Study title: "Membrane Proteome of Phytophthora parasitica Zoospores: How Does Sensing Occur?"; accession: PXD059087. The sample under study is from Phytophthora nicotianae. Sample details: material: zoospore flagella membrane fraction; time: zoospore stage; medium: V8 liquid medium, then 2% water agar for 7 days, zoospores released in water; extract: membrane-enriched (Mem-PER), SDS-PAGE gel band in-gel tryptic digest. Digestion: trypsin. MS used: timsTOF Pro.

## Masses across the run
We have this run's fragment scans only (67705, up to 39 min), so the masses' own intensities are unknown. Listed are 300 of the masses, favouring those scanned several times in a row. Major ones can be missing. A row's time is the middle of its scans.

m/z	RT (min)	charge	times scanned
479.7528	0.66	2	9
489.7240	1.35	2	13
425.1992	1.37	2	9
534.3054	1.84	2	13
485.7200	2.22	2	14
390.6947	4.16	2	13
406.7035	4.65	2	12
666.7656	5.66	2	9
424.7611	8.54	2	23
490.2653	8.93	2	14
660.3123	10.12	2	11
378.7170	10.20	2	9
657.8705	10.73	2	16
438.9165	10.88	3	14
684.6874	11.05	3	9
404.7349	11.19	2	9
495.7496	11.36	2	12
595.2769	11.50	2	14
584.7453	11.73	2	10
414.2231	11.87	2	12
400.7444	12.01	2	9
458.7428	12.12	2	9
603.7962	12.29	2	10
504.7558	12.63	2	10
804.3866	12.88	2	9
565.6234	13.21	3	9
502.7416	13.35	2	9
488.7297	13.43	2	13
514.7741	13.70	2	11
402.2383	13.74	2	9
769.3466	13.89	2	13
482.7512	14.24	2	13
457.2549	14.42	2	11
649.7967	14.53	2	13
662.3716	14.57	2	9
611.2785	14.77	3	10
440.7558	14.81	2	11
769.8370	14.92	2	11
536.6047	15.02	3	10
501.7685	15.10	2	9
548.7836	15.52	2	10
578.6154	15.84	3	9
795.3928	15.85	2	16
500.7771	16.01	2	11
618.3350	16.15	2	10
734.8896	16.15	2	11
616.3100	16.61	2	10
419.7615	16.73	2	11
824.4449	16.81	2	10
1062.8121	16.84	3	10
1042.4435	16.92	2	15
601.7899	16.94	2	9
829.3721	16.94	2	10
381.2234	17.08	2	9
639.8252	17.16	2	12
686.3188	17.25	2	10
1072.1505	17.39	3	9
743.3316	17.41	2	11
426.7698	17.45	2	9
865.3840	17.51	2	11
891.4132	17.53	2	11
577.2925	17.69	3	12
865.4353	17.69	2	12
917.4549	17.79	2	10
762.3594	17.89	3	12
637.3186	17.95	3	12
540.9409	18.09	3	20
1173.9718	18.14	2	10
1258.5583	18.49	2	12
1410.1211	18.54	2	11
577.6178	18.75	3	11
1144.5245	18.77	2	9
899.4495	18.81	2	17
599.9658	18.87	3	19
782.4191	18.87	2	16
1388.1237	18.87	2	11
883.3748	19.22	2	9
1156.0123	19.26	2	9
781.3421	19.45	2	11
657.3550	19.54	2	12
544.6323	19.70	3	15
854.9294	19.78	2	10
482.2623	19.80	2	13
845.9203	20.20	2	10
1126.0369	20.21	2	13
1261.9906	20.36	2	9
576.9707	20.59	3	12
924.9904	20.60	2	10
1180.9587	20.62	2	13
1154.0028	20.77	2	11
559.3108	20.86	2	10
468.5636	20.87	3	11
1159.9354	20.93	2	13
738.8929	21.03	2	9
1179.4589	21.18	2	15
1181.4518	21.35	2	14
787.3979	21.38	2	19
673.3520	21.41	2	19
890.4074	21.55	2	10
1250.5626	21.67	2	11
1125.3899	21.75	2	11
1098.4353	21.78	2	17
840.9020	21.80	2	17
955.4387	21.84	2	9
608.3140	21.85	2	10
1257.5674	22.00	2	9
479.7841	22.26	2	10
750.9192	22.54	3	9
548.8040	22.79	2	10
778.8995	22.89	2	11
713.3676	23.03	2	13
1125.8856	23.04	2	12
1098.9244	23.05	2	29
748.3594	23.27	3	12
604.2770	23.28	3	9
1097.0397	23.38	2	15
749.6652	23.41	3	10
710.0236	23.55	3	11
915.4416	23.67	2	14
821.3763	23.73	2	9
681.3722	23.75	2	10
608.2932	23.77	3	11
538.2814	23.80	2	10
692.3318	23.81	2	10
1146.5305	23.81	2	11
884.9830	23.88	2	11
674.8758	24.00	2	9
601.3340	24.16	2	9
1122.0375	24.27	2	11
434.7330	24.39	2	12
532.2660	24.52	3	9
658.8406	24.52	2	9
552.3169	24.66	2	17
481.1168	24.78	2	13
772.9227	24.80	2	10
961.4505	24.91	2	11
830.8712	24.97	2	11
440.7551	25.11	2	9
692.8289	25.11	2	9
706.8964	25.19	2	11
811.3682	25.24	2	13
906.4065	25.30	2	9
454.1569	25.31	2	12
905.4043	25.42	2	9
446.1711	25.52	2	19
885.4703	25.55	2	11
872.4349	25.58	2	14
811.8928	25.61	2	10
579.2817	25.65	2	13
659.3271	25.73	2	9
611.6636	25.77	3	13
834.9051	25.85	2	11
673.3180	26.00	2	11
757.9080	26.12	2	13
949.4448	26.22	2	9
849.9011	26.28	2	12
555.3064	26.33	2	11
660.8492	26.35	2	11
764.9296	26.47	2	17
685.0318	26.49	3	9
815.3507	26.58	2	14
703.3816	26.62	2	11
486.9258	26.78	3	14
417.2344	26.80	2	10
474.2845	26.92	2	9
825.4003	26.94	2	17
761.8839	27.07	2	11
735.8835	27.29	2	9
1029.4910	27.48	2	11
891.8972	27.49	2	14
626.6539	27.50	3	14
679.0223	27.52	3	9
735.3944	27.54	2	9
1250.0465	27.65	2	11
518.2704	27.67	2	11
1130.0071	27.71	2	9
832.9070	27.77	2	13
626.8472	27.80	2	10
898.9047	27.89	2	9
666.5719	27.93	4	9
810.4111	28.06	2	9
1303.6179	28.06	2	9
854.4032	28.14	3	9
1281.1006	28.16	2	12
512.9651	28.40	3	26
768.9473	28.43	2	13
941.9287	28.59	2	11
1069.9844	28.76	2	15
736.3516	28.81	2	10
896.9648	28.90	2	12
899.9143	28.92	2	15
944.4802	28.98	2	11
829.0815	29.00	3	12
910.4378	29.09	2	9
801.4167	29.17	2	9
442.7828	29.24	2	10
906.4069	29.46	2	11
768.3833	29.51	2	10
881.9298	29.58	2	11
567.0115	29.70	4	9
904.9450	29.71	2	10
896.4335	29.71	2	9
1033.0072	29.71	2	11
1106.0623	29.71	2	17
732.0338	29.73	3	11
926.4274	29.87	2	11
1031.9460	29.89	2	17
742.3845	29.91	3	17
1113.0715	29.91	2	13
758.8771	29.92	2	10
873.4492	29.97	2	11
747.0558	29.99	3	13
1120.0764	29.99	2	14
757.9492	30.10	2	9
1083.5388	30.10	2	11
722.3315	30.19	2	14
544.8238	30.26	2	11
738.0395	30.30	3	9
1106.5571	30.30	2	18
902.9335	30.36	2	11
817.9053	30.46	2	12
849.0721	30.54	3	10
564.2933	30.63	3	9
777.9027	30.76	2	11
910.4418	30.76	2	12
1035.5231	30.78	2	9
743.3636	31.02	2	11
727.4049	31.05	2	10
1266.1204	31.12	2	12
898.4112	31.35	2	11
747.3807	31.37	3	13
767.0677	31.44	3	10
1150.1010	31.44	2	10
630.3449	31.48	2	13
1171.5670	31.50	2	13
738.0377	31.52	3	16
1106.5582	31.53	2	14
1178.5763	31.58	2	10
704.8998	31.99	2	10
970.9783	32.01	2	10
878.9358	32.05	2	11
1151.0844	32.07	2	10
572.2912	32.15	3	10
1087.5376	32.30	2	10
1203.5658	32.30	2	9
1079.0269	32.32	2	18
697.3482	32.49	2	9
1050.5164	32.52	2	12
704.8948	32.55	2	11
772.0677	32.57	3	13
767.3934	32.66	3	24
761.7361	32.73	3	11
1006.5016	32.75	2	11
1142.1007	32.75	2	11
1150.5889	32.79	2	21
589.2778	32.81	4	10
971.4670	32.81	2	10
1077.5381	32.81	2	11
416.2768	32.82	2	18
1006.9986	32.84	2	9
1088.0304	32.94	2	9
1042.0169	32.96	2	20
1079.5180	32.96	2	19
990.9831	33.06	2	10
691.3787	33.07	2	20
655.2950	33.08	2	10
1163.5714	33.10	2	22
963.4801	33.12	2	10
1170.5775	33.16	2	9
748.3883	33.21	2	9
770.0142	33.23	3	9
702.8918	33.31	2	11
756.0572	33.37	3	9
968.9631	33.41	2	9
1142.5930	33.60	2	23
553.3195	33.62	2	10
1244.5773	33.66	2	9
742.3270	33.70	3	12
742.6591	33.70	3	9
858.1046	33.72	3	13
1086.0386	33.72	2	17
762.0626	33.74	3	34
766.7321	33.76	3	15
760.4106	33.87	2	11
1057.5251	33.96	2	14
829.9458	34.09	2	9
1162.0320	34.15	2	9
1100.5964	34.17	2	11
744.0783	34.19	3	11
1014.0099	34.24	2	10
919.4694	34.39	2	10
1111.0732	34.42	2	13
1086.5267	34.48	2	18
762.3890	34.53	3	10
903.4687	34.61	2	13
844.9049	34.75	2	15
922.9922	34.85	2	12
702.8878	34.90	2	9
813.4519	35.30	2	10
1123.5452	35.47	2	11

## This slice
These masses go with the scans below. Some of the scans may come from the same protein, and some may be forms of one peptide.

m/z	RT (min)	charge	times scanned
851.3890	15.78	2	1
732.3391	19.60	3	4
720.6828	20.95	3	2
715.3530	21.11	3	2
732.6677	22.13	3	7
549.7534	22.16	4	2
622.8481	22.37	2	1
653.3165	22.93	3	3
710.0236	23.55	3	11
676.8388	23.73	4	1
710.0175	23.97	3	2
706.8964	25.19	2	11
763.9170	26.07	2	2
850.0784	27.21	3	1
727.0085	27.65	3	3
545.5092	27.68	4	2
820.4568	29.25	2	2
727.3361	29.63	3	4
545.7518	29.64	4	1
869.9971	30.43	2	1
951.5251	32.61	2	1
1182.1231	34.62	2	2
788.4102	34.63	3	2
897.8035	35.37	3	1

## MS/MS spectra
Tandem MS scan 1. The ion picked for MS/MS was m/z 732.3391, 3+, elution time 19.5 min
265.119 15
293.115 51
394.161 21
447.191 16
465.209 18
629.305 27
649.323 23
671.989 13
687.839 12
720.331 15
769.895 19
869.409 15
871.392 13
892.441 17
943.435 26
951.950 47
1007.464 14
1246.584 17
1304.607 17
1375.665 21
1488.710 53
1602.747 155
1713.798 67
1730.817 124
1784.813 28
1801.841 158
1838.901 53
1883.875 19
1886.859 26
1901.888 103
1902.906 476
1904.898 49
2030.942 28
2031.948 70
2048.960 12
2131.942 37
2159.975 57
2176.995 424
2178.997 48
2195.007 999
ID: YETAQNNGAAHFLEHM[Oxidation]AFK
Reliability: 0.99
Assignments:
265.119,a2
293.115,b2
394.161,b3
447.191,b4-H2O
649.323,y5
687.839,y12++
943.435,y17-NH3++
951.950,y17++
1007.464,y18-H2O++
1246.584,y10
1488.710,y13
1602.747,y14
1713.798,y15-NH3
1730.817,y15
1784.813,y16-NH3
1801.841,y16
1838.901,y17-CH4SO
1902.906,y17
2031.948,y18
2195.007,precursor

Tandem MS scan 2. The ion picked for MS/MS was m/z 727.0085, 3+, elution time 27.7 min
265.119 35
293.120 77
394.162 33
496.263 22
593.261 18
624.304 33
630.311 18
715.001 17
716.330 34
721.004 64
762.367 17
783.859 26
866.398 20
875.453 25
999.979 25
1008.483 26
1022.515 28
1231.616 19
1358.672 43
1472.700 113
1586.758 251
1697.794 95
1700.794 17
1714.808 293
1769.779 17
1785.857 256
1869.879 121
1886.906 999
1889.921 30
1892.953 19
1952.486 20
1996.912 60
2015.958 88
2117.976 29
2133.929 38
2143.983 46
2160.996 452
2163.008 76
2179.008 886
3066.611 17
Relative to scan 1, this peptide measures about 15.99 Da lighter. Recurring here: that scan's b3. Shifted by that mass: scan 1's y13 to 1472.700, y14 to 1586.758, y15 to 1714.808, y16 to 1785.857, y17 to 1886.906.
ID: YETAQNNGAAHFLEHMAFK
Reliability: 0.99
Assignments:
265.119,a2
394.162,b3
496.263,y4
593.261,b5
721.004,precursor-H2O+++
762.367,y6
875.453,y7
999.979,y18-NH3++
1008.483,y18++
1022.515,y8
1358.672,y12
1472.700,y13
1586.758,y14
1697.794,y15-NH3
1714.808,y15
1785.857,y16
1869.879,y17-NH3
1886.906,y17
2015.958,y18
2179.008,precursor

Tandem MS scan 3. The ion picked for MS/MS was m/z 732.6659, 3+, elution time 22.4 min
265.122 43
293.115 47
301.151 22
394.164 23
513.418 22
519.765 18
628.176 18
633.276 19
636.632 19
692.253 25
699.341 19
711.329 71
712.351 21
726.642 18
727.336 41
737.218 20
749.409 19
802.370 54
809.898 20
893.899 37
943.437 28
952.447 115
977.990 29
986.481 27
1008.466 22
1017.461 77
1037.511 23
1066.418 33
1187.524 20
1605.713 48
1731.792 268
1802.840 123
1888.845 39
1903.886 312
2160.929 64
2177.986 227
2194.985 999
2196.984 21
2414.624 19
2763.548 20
Compared with scan 1, this peptide measures about 0.98 Da heavier. Shared peaks include scan 1's b2 and b3. Shifted by that mass, divided by the ion's charge: scan 1's y15 to 1731.792, y16 to 1802.840, y17 to 1903.886, y17++ to 952.447.
ID: YETAQNN[Deamidated]GAAHFLEHM[Oxidation]AFK
Reliability: 0.55
Could also be: YETAQN[Deamidated]NGAAHFLEHM[Oxidation]AFK, 0.10
Assignments (best match):
265.122,a2
293.115,b2
301.151,TAQ internal
394.164,b3
519.765,y8++
802.370,y14++
943.437,y17-H2O++
952.447,y17++
1731.792,y15
1802.840,y16
1903.886,y17

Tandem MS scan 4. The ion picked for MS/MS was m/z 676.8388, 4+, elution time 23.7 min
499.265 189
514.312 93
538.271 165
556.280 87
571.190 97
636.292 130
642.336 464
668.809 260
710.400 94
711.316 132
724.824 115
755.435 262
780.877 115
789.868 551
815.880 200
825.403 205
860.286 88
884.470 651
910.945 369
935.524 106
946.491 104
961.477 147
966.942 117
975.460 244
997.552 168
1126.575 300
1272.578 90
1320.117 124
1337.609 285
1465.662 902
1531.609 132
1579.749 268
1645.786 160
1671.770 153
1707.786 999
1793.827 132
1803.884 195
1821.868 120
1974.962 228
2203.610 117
ID: RTQQQLELEIENM[Oxidation]GGHLNAYTSR
Reliability: 0.90
Assignments:
538.271,y10++
642.336,b5
668.809,y12++
724.824,y13-NH3++
755.435,b6
780.877,y14-H2O++
789.868,y14++
884.470,b7
910.945,y16++
961.477,y8
966.942,y17-NH3++
975.460,y17++
997.552,b8
1126.575,b9
1465.662,y13
1707.786,y15

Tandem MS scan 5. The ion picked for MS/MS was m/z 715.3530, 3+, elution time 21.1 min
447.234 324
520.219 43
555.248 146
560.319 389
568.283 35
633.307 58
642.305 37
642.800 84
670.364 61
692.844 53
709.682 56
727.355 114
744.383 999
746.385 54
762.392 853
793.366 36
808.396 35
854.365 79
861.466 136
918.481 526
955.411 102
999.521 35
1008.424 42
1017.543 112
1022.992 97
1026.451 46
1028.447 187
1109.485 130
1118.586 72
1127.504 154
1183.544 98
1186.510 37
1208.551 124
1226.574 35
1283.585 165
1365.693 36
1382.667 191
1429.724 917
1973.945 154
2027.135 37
ID: VASEGSHGETATVGVW[Oxidation]IGAGSR
Reliability: 0.90
Assignments:
447.234,y5
555.248,b12-H2O++
560.319,y6
642.305,b14++
709.682,precursor-NH3+++
744.383,y7-H2O
762.392,y7
854.365,b9
861.466,y8
918.481,y9
955.411,b10
1008.424,b11-H2O
1017.543,y10
1022.992,y21++
1026.451,b11
1109.485,b12-H2O
1118.586,y11
1127.504,b12
1208.551,b13-H2O
1226.574,b13
1283.585,b14
1382.667,b15
1973.945,y20

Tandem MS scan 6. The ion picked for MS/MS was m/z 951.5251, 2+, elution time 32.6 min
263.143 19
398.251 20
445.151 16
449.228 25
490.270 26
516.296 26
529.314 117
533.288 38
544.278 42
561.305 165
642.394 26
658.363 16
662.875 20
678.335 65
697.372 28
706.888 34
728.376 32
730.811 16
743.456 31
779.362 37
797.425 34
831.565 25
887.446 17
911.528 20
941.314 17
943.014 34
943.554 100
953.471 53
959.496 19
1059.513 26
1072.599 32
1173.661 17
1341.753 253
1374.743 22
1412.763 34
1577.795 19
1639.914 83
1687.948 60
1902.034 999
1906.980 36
ID: YVLNAPATEVTTLPSGLR
Reliability: 0.99
Assignments:
263.143,b2
490.270,b4
529.314,y5
544.278,b5-NH3
561.305,b5
642.394,y6
658.363,b6
662.875,y13-NH3++
706.888,y14++
743.456,y7
943.014,precursor-NH3++
943.554,y9
959.496,b9
1072.599,y10
1173.661,y11
1341.753,y13
1412.763,y14
1639.914,y16

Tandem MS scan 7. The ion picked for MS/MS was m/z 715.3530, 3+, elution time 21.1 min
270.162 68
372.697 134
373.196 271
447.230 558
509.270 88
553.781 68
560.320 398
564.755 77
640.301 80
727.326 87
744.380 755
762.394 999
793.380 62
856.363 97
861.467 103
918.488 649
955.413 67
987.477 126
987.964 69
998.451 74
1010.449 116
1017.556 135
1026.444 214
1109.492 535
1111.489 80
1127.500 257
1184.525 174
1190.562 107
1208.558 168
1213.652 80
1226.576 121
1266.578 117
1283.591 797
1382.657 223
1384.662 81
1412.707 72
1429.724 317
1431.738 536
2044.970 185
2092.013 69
ID: VASEGSHGETATVGVW[Oxidation]IGAGSR
Reliability: 0.40
Assignments:
372.697,y7-H2O++
447.230,y5
509.270,y10++
560.320,y6
744.380,y7-H2O
762.394,y7
861.467,y8
918.488,y9
955.413,b10
987.477,y20++
998.451,a11
1017.556,y10
1026.444,b11
1109.492,b12-H2O
1127.500,b12
1208.558,b13-H2O
1226.576,b13
1283.591,b14
1382.657,b15
2044.970,y21

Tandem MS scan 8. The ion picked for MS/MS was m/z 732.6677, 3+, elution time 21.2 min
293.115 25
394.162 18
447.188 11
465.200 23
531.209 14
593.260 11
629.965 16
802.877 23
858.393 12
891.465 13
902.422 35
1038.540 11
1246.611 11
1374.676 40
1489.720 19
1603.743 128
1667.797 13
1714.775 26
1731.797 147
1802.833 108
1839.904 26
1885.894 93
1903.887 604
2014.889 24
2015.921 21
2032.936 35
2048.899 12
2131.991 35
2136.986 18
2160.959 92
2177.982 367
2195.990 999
Relative to scan 1, this peptide measures about 0.99 Da heavier. Shared peaks include scan 1's b2, b3 and y10. Shifted by that mass: that scan's y14 to 1603.743, y15 to 1731.797, y16 to 1802.833, y17 to 1903.887, y18 to 2032.936.
ID: YETAQNN[Deamidated]GAAHFLEHM[Oxidation]AFK
Reliability: 0.85
Could also be: YETAQN[Deamidated]NGAAHFLEHM[Oxidation]AFK, 0.05
Assignments (best match):
293.115,b2
394.162,b3
447.188,b4-H2O
465.200,b4
593.260,b5
1246.611,y10
1374.676,y12
1603.743,y14
1667.797,y15-CH4SO
1714.775,y15-NH3
1731.797,y15
1802.833,y16
1903.887,y17
2015.921,y18-NH3
2032.936,y18
2195.990,precursor

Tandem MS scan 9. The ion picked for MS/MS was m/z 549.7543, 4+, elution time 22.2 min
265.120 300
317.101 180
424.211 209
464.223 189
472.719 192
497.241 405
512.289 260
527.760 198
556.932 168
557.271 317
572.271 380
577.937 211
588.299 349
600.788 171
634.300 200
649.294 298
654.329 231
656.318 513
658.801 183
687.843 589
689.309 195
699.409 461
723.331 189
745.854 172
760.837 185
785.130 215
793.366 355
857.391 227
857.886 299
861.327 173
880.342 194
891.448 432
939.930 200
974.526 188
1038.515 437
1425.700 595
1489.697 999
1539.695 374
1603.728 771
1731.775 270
ID: YETAQNN[Deamidated]GAAHFLEHM[Oxidation]AFK
Reliability: 0.35
Could also be: YETAQ[Deamidated]NNGAAHFLEHM[Oxidation]AFK, 0.10; YETAQN[Deamidated]NGAAHFLEHM[Oxidation]AFK, 0.05
Assignments (best match):
265.120,a2
497.241,y13+++
577.937,y15+++
588.299,y9++
687.843,y12++
793.366,y14-H2O++
857.391,y15-H2O++
857.886,y15-NH3++
861.327,b8-H2O
891.448,y7
1038.515,y8
1425.700,y13-CH4SO
1489.697,y13
1603.728,y14
1731.775,y15

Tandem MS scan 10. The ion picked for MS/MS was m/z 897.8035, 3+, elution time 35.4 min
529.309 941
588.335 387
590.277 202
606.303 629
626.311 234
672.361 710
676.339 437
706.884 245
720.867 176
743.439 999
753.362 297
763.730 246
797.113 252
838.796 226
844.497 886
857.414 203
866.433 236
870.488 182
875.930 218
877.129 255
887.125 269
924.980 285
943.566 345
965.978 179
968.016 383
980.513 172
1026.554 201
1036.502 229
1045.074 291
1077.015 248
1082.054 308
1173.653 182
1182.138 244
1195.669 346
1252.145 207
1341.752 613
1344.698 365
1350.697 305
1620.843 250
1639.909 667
Against scan 6, this peptide measures about 789.35 Da heavier. Shared peaks include that scan's y5, y7, y9, y11, y13, y14++ and y16.
ID: AAVSNYPSYVLNAPATEVTTLPSGLR
Reliability: 0.90
Assignments:
529.309,y5
706.884,y14++
743.439,y7
844.497,y8
943.566,y9
1173.653,y11
1182.138,y22++
1341.752,y13
1639.909,y16

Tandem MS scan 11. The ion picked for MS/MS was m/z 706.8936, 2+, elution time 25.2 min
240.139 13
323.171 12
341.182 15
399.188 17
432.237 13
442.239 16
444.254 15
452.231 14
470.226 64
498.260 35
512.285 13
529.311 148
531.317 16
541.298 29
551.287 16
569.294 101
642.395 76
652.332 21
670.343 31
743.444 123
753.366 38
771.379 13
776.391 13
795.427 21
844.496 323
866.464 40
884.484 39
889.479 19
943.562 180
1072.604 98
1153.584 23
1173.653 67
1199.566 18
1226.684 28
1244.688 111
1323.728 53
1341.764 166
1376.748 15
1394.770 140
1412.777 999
Relative to scan 6, this peptide measures about 489.26 Da lighter. Recurring here: that scan's y5, y6, y7, y9, y10 and y11. Moved by the same mass: scan 6's b9 to 470.226 (b5 here).
ID: APATEVTTLPSGLR
Reliability: 0.99
Assignments:
323.171,b4-H2O
341.182,b4
399.188,PATE internal
470.226,b5
498.260,PATEV internal
512.285,y5-NH3
529.311,y5
541.298,a6
551.287,b6-H2O
569.294,b6
642.395,y6
652.332,b7-H2O
670.343,b7
743.444,y7
844.496,y8
866.464,b9-H2O
884.484,b9
943.562,y9
1072.604,y10
1173.653,y11
1226.684,y12-H2O
1244.688,y12
1323.728,y13-H2O
1412.777,precursor

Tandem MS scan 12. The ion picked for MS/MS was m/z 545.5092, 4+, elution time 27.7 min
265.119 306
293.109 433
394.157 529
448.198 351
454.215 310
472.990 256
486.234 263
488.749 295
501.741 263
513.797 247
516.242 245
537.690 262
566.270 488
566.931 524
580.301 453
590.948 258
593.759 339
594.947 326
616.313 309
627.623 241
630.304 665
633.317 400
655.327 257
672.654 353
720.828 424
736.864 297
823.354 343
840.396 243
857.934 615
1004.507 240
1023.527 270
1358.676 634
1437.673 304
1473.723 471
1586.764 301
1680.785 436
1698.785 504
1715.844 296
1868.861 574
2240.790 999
Same neutral mass as scan 2, at another charge and at about the same time. The peaks in common include that scan's b3, y12 and y14.
ID: YETAQNNGAAHFLEHMAFK
Reliability: 0.90
Assignments:
265.119,a2
293.109,b2
394.157,b3
580.301,y9++
633.317,y5
672.654,y18+++
736.864,y13++
1004.507,y8-H2O
1358.676,y12
1586.764,y14
1868.861,y17-H2O

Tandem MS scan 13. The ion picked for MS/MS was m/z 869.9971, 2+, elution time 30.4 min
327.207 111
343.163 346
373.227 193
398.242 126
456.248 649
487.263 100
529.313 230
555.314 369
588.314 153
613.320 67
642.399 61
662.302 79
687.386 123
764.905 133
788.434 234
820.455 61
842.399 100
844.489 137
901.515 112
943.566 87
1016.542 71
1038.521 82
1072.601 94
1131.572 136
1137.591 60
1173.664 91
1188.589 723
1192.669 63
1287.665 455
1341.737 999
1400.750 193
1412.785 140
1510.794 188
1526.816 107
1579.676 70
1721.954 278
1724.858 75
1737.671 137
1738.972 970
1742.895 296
Compared with scan 6, the neutral mass is about 163.06 Da lighter. Recurring here: scan 6's y5, y6, y9, y10, y11, y13 and y14. Moved by the same mass: that scan's b4 to 327.207 (b3 here), b5 to 398.242 (b4 here).
ID: VLNAPATEVTTLPSGLR
Reliability: 0.99
Assignments:
327.207,b3
398.242,b4
529.313,y5
642.399,y6
820.455,y16++
844.489,y8
943.566,y9
1072.601,y10
1173.664,y11
1192.669,b12-H2O
1341.737,y13
1412.785,y14
1526.816,y15
1738.972,precursor

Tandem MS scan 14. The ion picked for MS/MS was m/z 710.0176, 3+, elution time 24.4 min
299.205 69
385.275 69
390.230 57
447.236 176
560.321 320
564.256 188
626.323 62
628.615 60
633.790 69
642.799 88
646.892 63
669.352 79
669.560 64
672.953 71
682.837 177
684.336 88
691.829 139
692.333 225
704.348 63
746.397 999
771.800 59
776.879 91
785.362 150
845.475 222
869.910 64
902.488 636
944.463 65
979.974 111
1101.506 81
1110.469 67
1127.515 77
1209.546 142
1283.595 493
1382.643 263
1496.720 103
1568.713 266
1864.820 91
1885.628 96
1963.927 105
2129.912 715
Relative to scan 5, the neutral mass is about 16.01 Da lighter. Recurring here: scan 5's b12, b14, b15, y5 and y6. Shifted by that mass: scan 5's y7 to 746.397, y8 to 845.475, y9 to 902.488.
ID: VASEGSHGETATVGVWIGAGSR
Reliability: 0.90
Assignments:
447.236,y5
560.321,y6
564.256,b12++
682.837,b15-H2O++
691.829,b15++
692.333,b15++ isotope
704.348,precursor-NH3+++
746.397,y7
845.475,y8
869.910,b18++
902.488,y9
1127.515,b12
1283.595,b14
1382.643,b15
1568.713,b16

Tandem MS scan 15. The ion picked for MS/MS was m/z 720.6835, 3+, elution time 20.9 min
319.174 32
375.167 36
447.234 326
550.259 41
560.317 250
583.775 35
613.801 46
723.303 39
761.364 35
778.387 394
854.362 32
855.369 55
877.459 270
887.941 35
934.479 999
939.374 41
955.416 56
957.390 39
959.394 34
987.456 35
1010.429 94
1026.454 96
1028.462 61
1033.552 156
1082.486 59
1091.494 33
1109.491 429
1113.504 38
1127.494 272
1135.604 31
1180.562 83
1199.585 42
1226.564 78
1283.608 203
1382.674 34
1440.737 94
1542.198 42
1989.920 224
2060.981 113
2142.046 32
Compared with scan 14, the neutral mass is about 32.00 Da heavier. Recurring here: that scan's b12, b14, y5 and y6. Shifted by that mass: scan 14's y7 to 778.387, y8 to 877.459, y9 to 934.479.
ID: VASEGSHGETATVGVW[Dioxidation]IGAGSR
Reliability: 0.90
Assignments:
319.174,y3
375.167,GVW[Dioxidation] internal
447.234,y5
560.317,y6
613.801,b13++
761.364,y7-NH3
778.387,y7
854.362,b9
877.459,y8
934.479,y9
955.416,b10
1026.454,b11
1033.552,y10
1109.491,b12-H2O
1127.494,b12
1226.564,b13
1283.608,b14
1382.674,b15
1989.920,y20
2060.981,y21

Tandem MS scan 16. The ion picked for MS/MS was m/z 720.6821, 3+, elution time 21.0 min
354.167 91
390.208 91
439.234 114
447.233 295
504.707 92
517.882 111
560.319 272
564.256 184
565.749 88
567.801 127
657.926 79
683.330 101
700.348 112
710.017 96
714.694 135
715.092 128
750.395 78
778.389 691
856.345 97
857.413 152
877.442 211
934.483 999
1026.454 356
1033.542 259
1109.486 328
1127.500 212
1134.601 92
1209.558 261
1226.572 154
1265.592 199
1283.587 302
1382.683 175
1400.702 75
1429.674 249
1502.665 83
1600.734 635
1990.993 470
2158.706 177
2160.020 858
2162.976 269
ID: VASEGSHGETATVGVW[Dioxidation]IGAGSR
Reliability: 0.40
Assignments:
390.208,y4
439.234,y8++
447.233,y5
560.319,y6
564.256,b12++
567.801,y11++
778.389,y7
857.413,b17++
934.483,y9
1026.454,b11
1033.542,y10
1109.486,b12-H2O
1127.500,b12
1134.601,y11
1226.572,b13
1265.592,b14-H2O
1283.587,b14
1600.734,b16

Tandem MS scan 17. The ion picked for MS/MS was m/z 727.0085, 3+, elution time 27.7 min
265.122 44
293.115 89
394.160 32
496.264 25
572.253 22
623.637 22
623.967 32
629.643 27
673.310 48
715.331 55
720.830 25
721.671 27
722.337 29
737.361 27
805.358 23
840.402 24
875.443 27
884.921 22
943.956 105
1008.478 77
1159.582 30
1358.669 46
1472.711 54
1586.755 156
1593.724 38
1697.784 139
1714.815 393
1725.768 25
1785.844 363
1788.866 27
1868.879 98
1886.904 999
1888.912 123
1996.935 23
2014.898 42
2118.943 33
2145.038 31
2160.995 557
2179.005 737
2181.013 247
The same precursor as scan 2 and at about the same time. The peaks in common include that scan's y7, y12, y13, y14, y15, y16, y17 and y18++.
ID: YETAQNNGAAHFLEHMAFK
Reliability: 0.99
Assignments:
265.122,a2
293.115,b2
394.160,b3
496.264,y4
875.443,y7
884.921,y16-NH3++
943.956,y17++
1008.478,y18++
1159.582,y9
1358.669,y12
1472.711,y13
1586.755,y14
1697.784,y15-NH3
1714.815,y15
1785.844,y16
1868.879,y17-H2O
1886.904,y17
2014.898,b18-H2O
2179.005,precursor

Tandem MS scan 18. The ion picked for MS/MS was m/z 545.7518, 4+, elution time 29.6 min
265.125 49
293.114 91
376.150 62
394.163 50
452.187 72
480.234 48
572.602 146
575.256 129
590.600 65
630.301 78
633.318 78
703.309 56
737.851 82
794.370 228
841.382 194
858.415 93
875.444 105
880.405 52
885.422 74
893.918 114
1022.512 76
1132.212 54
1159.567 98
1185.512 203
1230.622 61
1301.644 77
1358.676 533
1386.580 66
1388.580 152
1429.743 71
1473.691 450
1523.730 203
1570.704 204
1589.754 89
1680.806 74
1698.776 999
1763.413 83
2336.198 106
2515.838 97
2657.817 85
Relative to scan 12, the neutral mass is about 0.97 Da heavier. Shared peaks include that scan's b2, b3, y5 and y12.
ID: YETAQNN[Deamidated]GAAHFLEHMAFK
Reliability: 0.80
Could also be: YETAQN[Deamidated]NGAAHFLEHMAFK, 0.15
Assignments (best match):
293.114,b2
376.150,b3-H2O
394.163,b3
572.602,y15+++
633.318,y5
794.370,y14++
875.444,y7
893.918,y16++
1022.512,y8
1159.567,y9
1230.622,y10
1301.644,y11
1358.676,y12
1473.691,y13
1570.704,y14-NH3
1698.776,y15-NH3

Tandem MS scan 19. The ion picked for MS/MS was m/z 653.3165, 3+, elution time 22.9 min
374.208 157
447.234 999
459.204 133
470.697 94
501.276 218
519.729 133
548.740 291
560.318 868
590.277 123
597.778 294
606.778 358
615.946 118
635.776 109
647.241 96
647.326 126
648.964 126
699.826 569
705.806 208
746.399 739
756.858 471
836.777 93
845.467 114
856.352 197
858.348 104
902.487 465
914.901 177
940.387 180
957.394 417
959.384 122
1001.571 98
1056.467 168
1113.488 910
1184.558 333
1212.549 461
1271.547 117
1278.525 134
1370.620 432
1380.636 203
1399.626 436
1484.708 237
Relative to scan 14, the neutral mass is about 170.10 Da lighter. The peaks in common include scan 14's y5, y6, y7, y8 and y9. Moved by the same mass, divided by the ion's charge: that scan's b12 to 957.394 (b10 here), b14 to 1113.488 (b12 here), b15 to 1212.549 (b13 here), b15++ to 606.778 (b13++ here).
ID: SEGSHGETATVGVWIGAGSR
Reliability: 0.90
Assignments:
447.234,y5
501.276,y10++
519.729,b11-H2O++
560.318,y6
597.778,b13-H2O++
606.778,b13++
647.326,precursor-H2O+++
699.826,b14++
746.399,y7
845.467,y8
856.352,b9
902.487,y9
957.394,b10
1001.571,y10
1056.467,b11
1113.488,b12
1184.558,a13
1212.549,b13
1380.636,b14-H2O

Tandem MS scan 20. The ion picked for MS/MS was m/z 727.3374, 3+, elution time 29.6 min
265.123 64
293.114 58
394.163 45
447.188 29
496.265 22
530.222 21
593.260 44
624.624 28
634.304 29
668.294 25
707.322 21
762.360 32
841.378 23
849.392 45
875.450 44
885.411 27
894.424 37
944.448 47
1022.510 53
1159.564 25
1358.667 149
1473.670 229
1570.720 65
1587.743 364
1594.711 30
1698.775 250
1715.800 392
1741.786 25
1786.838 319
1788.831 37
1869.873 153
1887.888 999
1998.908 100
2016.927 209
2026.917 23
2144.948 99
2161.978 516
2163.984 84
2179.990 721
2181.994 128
Against scan 12, the neutral mass is about 0.98 Da heavier. Shared peaks include that scan's b2, b3 and y12. Moved by the same mass: that scan's y14 to 1587.743.
ID: YETAQNN[Deamidated]GAAHFLEHMAFK
Reliability: 0.90
Could also be: YETAQN[Deamidated]NGAAHFLEHMAFK, 0.05
Assignments (best match):
265.123,a2
293.114,b2
394.163,b3
447.188,b4-H2O
496.265,y4
593.260,b5
762.360,y6
849.392,y15-H2O++
875.450,y7
885.411,y16-NH3++
944.448,y17++
1022.510,y8
1159.564,y9
1358.667,y12
1570.720,y14-NH3
1587.743,y14
1698.775,y15-NH3
1715.800,y15
1786.838,y16
1869.873,y17-H2O
1887.888,y17
1998.908,y18-H2O
2016.927,y18
2179.990,precursor

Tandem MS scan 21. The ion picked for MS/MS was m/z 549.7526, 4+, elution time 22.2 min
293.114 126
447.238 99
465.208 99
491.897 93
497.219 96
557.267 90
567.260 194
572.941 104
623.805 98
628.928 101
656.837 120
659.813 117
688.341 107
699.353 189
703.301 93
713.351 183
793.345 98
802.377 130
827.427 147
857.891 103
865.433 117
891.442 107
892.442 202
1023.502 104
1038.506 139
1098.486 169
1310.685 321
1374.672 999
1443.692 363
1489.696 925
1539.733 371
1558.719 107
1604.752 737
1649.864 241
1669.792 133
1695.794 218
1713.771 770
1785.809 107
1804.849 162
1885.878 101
Against scan 20, the neutral mass is about 15.99 Da heavier. Shared peaks include that scan's b2. Moved by the same mass: that scan's y7 to 891.442, y8 to 1038.506, y12 to 1374.672.
ID: YETAQNN[Deamidated]GAAHFLEHM[Oxidation]AFK
Reliability: 0.55
Could also be: YETAQN[Deamidated]NGAAHFLEHM[Oxidation]AFK, 0.10
Assignments (best match):
293.114,b2
623.805,y10++
802.377,y14++
857.891,y15-NH3++
891.442,y7
1038.506,y8
1374.672,y12
1489.696,y13
1539.733,y14-CH4SO
1713.771,y15-H2O
1785.809,y16-NH3
1885.878,y17-H2O

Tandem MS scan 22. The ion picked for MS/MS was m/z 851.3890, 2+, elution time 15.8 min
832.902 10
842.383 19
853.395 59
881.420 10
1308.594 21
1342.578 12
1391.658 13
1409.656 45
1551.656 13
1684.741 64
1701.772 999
Relative to scan 2, this peptide measures about 477.24 Da lighter. Moved by the same mass: that scan's y12 to 881.420 (y8 here), y16 to 1308.594 (y12 here), y17 to 1409.656 (y13 here).
ID: YETAQNNGAAHFLEH
Reliability: 0.60
Assignments:
842.383,precursor-H2O++
881.420,y8
1308.594,y12
1391.658,y13-H2O
1409.656,y13
1701.772,precursor

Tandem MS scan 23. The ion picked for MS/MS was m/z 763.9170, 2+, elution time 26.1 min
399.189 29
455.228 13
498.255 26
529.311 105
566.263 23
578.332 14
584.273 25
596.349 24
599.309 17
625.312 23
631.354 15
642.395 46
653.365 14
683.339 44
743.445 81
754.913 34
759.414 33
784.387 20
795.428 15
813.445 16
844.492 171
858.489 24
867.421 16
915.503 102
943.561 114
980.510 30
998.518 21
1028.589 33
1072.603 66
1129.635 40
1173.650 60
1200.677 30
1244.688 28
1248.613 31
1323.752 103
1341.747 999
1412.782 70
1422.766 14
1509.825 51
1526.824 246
Against scan 11, the neutral mass is about 114.05 Da heavier. Shared peaks include that scan's y5, y6, y7, y8, y9, y10, y11 and y12. Shifted by that mass: that scan's b4 to 455.228 (b5 here), b5 to 584.273 (b6 here), b6 to 683.339 (b7 here), b7 to 784.387 (b8 here), b9 to 998.518 (b10 here).
ID: NAPATEVTTLPSGLR
Reliability: 0.99
Assignments:
399.189,PATE internal
455.228,b5
498.255,PATEV internal
529.311,y5
566.263,b6-H2O
584.273,b6
599.309,PATEVT internal
642.395,y6
683.339,b7
743.445,y7
754.913,precursor-H2O++
784.387,b8
844.492,y8
867.421,b9-H2O
943.561,y9
980.510,b10-H2O
998.518,b10
1072.603,y10
1173.650,y11
1244.688,y12
1341.747,y13
1412.782,y14
1526.824,precursor

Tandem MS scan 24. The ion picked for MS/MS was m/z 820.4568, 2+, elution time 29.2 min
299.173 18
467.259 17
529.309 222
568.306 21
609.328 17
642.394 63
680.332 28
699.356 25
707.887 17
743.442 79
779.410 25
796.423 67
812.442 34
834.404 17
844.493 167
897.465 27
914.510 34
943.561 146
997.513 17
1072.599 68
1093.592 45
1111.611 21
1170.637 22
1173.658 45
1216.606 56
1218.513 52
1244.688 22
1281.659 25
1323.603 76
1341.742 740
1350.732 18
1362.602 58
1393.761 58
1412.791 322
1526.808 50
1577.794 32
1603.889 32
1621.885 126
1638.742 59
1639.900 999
Relative to scan 13, this peptide measures about 99.08 Da lighter. The peaks in common include that scan's y6, y8, y9, y10, y11, y13, y14 and y15.
ID: LNAPATEVTTLPSGLR
Reliability: 0.99
Assignments:
299.173,b3
467.259,b5
529.309,y5
568.306,b6
642.394,y6
680.332,b7-NH3
743.442,y7
796.423,b8
844.493,y8
897.465,b9
943.561,y9
1072.599,y10
1093.592,b11-H2O
1111.611,b11
1173.658,y11
1244.688,y12
1341.742,y13
1412.791,y14
1526.808,y15
1639.900,precursor

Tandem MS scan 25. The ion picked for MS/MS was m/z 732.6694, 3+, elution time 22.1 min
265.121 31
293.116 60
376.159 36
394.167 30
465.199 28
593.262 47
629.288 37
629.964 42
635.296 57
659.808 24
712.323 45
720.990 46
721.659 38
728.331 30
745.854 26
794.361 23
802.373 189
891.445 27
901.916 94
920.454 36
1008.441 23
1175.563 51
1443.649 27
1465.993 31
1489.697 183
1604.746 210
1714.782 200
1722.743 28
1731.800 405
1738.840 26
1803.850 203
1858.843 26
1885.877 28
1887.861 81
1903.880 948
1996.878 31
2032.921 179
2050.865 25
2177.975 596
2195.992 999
Same precursor as scan 8. Shared peaks include scan 8's b2, b3, b4, b5, y15, y17 and y18.
ID: YETAQNN[Deamidated]GAAHFLEHM[Oxidation]AFK
Reliability: 0.70
Assignments:
265.121,a2
293.116,b2
394.167,b3
465.199,b4
593.262,b5
635.296,y17+++
802.373,y14++
891.445,y7
901.916,y16++
1008.441,y18-NH3++
1175.563,y9
1489.697,y13
1714.782,y15-NH3
1731.800,y15
1738.840,y16-CH4SO
1885.877,y17-H2O
1903.880,y17
2032.921,y18
2195.992,precursor

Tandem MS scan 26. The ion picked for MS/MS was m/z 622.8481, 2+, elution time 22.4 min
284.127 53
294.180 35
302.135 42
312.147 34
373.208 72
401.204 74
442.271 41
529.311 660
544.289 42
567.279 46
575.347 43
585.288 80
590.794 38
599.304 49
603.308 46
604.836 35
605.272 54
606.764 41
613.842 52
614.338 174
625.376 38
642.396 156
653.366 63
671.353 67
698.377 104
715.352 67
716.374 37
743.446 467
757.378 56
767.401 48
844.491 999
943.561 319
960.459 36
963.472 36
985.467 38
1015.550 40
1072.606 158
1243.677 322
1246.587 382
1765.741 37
Against scan 11, the neutral mass is about 168.09 Da lighter. Recurring here: that scan's y5, y6, y7, y8, y9 and y10. Moved by the same mass: that scan's b5 to 302.135 (b3 here), b6 to 401.204 (b4 here).
ID: ATEVTTLPSGLR
Reliability: 0.99
Assignments:
284.127,b3-H2O
302.135,b3
373.208,a4
401.204,b4
529.311,y5
585.288,b6-H2O
603.308,b6
613.842,precursor-H2O++
614.338,precursor-NH3++
625.376,y6-NH3
642.396,y6
698.377,b7-H2O
743.446,y7
844.491,y8
943.561,y9
1072.606,y10

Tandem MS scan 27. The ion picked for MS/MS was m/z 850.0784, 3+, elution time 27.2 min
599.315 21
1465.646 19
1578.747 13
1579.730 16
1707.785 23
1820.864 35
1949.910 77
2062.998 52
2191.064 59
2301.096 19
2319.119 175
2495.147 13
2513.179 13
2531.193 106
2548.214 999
Compared with scan 4, the neutral mass is about 156.11 Da lighter. Recurring here: scan 4's y13 and y15. Moved by the same mass: that scan's b6 to 599.315 (b5 here).
ID: TQQQLELEIENM[Oxidation]GGHLNAYTSR
Reliability: 0.90
Assignments:
599.315,b5
1465.646,y13
1578.747,y14
1707.785,y15
1820.864,y16
1949.910,y17
2062.998,y18
2191.064,y19
2301.096,y20-H2O
2319.119,y20
2548.214,precursor

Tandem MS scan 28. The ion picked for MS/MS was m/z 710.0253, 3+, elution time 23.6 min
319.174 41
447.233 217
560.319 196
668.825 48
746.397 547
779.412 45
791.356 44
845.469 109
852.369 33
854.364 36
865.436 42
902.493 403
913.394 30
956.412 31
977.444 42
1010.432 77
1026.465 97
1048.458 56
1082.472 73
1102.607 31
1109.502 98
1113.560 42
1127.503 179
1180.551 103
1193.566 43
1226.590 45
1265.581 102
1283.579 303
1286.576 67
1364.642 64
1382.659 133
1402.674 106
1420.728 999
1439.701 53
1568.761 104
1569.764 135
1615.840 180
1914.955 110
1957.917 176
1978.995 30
The same precursor as scan 14. The peaks in common include that scan's b12, b14, b15, y5, y6, y7, y8 and y9.
ID: VASEGSHGETATVGVWIGAGSR
Reliability: 0.90
Assignments:
319.174,y3
447.233,y5
560.319,y6
746.397,y7
845.469,y8
854.364,b9
902.493,y9
1026.465,b11
1102.607,y11
1109.502,b12-H2O
1127.503,b12
1265.581,b14-H2O
1283.579,b14
1364.642,b15-H2O
1382.659,b15
1568.761,b16
1569.764,b16 isotope

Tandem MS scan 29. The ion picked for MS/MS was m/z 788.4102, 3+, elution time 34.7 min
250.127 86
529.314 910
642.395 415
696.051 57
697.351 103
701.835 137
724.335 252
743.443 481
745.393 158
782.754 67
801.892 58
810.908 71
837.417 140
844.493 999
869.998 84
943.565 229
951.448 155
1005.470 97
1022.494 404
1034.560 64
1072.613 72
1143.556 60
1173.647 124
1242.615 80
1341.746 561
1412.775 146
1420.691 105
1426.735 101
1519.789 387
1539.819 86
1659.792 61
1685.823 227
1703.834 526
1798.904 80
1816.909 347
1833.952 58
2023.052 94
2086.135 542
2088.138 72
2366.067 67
Against scan 10, this peptide measures about 328.18 Da lighter. Shared peaks include that scan's y5, y7, y8, y9, y11 and y13.
ID: NYPSYVLNAPATEVTTLPSGLR
Reliability: 0.99
Assignments:
529.314,y5
642.395,y6
696.051,y20+++
724.335,b6
743.443,y7
782.754,precursor-NH3+++
837.417,b7
844.493,y8
869.998,y17++
943.565,y9
951.448,b8
1005.470,b9-NH3
1022.494,b9
1034.560,y20-H2O++
1072.613,y10
1173.647,y11
1341.746,y13
1412.775,y14
1420.691,b13
1703.834,b16-H2O
1816.909,b17-H2O
2086.135,y20

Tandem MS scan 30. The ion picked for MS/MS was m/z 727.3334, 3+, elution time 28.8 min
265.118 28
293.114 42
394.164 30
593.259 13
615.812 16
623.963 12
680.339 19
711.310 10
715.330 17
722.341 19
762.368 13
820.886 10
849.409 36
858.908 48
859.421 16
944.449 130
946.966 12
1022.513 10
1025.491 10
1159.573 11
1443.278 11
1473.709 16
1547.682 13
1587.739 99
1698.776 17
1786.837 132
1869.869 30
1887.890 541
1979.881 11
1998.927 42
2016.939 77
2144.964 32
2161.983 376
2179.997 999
The same precursor as scan 20. Shared peaks include that scan's y6, y8, y9, y14, y16, y17, y17++ and y18.
ID: YETAQNN[Deamidated]GAAHFLEHMAFK
Reliability: 0.75
Assignments:
265.118,a2
293.114,b2
394.164,b3
593.259,b5
615.812,y10++
762.368,y6
849.409,y15-H2O++
944.449,y17++
1022.513,y8
1159.573,y9
1473.709,y13
1547.682,b14
1587.739,y14
1698.776,y15-NH3
1786.837,y16
1869.869,y17-H2O
1887.890,y17
1998.927,y18-H2O
2016.939,y18
2179.997,precursor

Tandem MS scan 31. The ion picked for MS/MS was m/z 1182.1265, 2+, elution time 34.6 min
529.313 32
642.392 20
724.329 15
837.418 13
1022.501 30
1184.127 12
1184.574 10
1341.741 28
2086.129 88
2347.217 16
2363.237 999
Same neutral mass as scan 29, in a different charge state and at about the same time. Shared peaks include scan 29's b6, b7, b9, y5, y6, y13 and y20.
ID: NYPSYVLNAPATEVTTLPSGLR
Reliability: 0.90
Assignments:
529.313,y5
642.392,y6
724.329,b6
837.418,b7
1022.501,b9
1341.741,y13
2086.129,y20
2363.237,precursor

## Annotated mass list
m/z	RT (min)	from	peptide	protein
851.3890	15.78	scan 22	YETAQNNGAAHFLEH (uncertain)	mitochondrial processing peptidase (W2LCI8), if the peptide is right
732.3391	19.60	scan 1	YETAQNNGAAHFLEHM[Oxidation]AFK	mitochondrial processing peptidase (W2LCI8)
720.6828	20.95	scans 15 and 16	VASEGSHGETATVGVW[Dioxidation]IGAGSR	mitochondrial processing peptidase (W2LCI8)
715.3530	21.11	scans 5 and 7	VASEGSHGETATVGVW[Oxidation]IGAGSR	mitochondrial processing peptidase (W2LCI8)
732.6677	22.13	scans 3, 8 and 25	YETAQNN[Deamidated]GAAHFLEHM[Oxidation]AFK (site uncertain)	mitochondrial processing peptidase (W2LCI8)
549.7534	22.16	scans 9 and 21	YETAQNN[Deamidated]GAAHFLEHM[Oxidation]AFK (uncertain)	mitochondrial processing peptidase (W2LCI8), if the peptide is right
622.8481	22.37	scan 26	ATEVTTLPSGLR	mitochondrial processing peptidase (W2LCI8)
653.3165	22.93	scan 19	SEGSHGETATVGVWIGAGSR	mitochondrial processing peptidase (W2LCI8)
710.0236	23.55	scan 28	VASEGSHGETATVGVWIGAGSR	mitochondrial processing peptidase (W2LCI8)
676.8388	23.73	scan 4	RTQQQLELEIENM[Oxidation]GGHLNAYTSR	mitochondrial processing peptidase (W2LCI8)
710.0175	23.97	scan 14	VASEGSHGETATVGVWIGAGSR	mitochondrial processing peptidase (W2LCI8)
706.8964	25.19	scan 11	APATEVTTLPSGLR	mitochondrial processing peptidase (W2LCI8)
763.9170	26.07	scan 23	NAPATEVTTLPSGLR	mitochondrial processing peptidase (W2LCI8)
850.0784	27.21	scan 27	TQQQLELEIENM[Oxidation]GGHLNAYTSR	mitochondrial processing peptidase (W2LCI8)
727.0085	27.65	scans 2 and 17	YETAQNNGAAHFLEHMAFK	mitochondrial processing peptidase (W2LCI8)
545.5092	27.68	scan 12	YETAQNNGAAHFLEHMAFK	mitochondrial processing peptidase (W2LCI8)
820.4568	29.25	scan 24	LNAPATEVTTLPSGLR	mitochondrial processing peptidase (W2LCI8)
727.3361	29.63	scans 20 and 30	YETAQNN[Deamidated]GAAHFLEHMAFK (site uncertain)	mitochondrial processing peptidase (W2LCI8)
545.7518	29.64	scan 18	YETAQNN[Deamidated]GAAHFLEHMAFK (site uncertain)	mitochondrial processing peptidase (W2LCI8)
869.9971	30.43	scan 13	VLNAPATEVTTLPSGLR	mitochondrial processing peptidase (W2LCI8)
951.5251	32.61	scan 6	YVLNAPATEVTTLPSGLR	mitochondrial processing peptidase (W2LCI8)
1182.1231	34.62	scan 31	NYPSYVLNAPATEVTTLPSGLR	mitochondrial processing peptidase (W2LCI8)
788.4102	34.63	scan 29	NYPSYVLNAPATEVTTLPSGLR	mitochondrial processing peptidase (W2LCI8)
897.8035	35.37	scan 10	AAVSNYPSYVLNAPATEVTTLPSGLR	mitochondrial processing peptidase (W2LCI8)

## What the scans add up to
- Scans 1, 2, 4, 5, 6, 8, 10, 11, 12, 13, 14, 15, 17, 18, 19, 20, 23, 24, 26, 27, 28, 29 and 31: 13 peptides of mitochondrial processing peptidase (AM587_10010230, W2LCI8). These scans cover residues 21-87 and 92-114 of its 466 residues. Scans 3, 7, 9, 16, 21, 22, 25 and 30 may belong here too.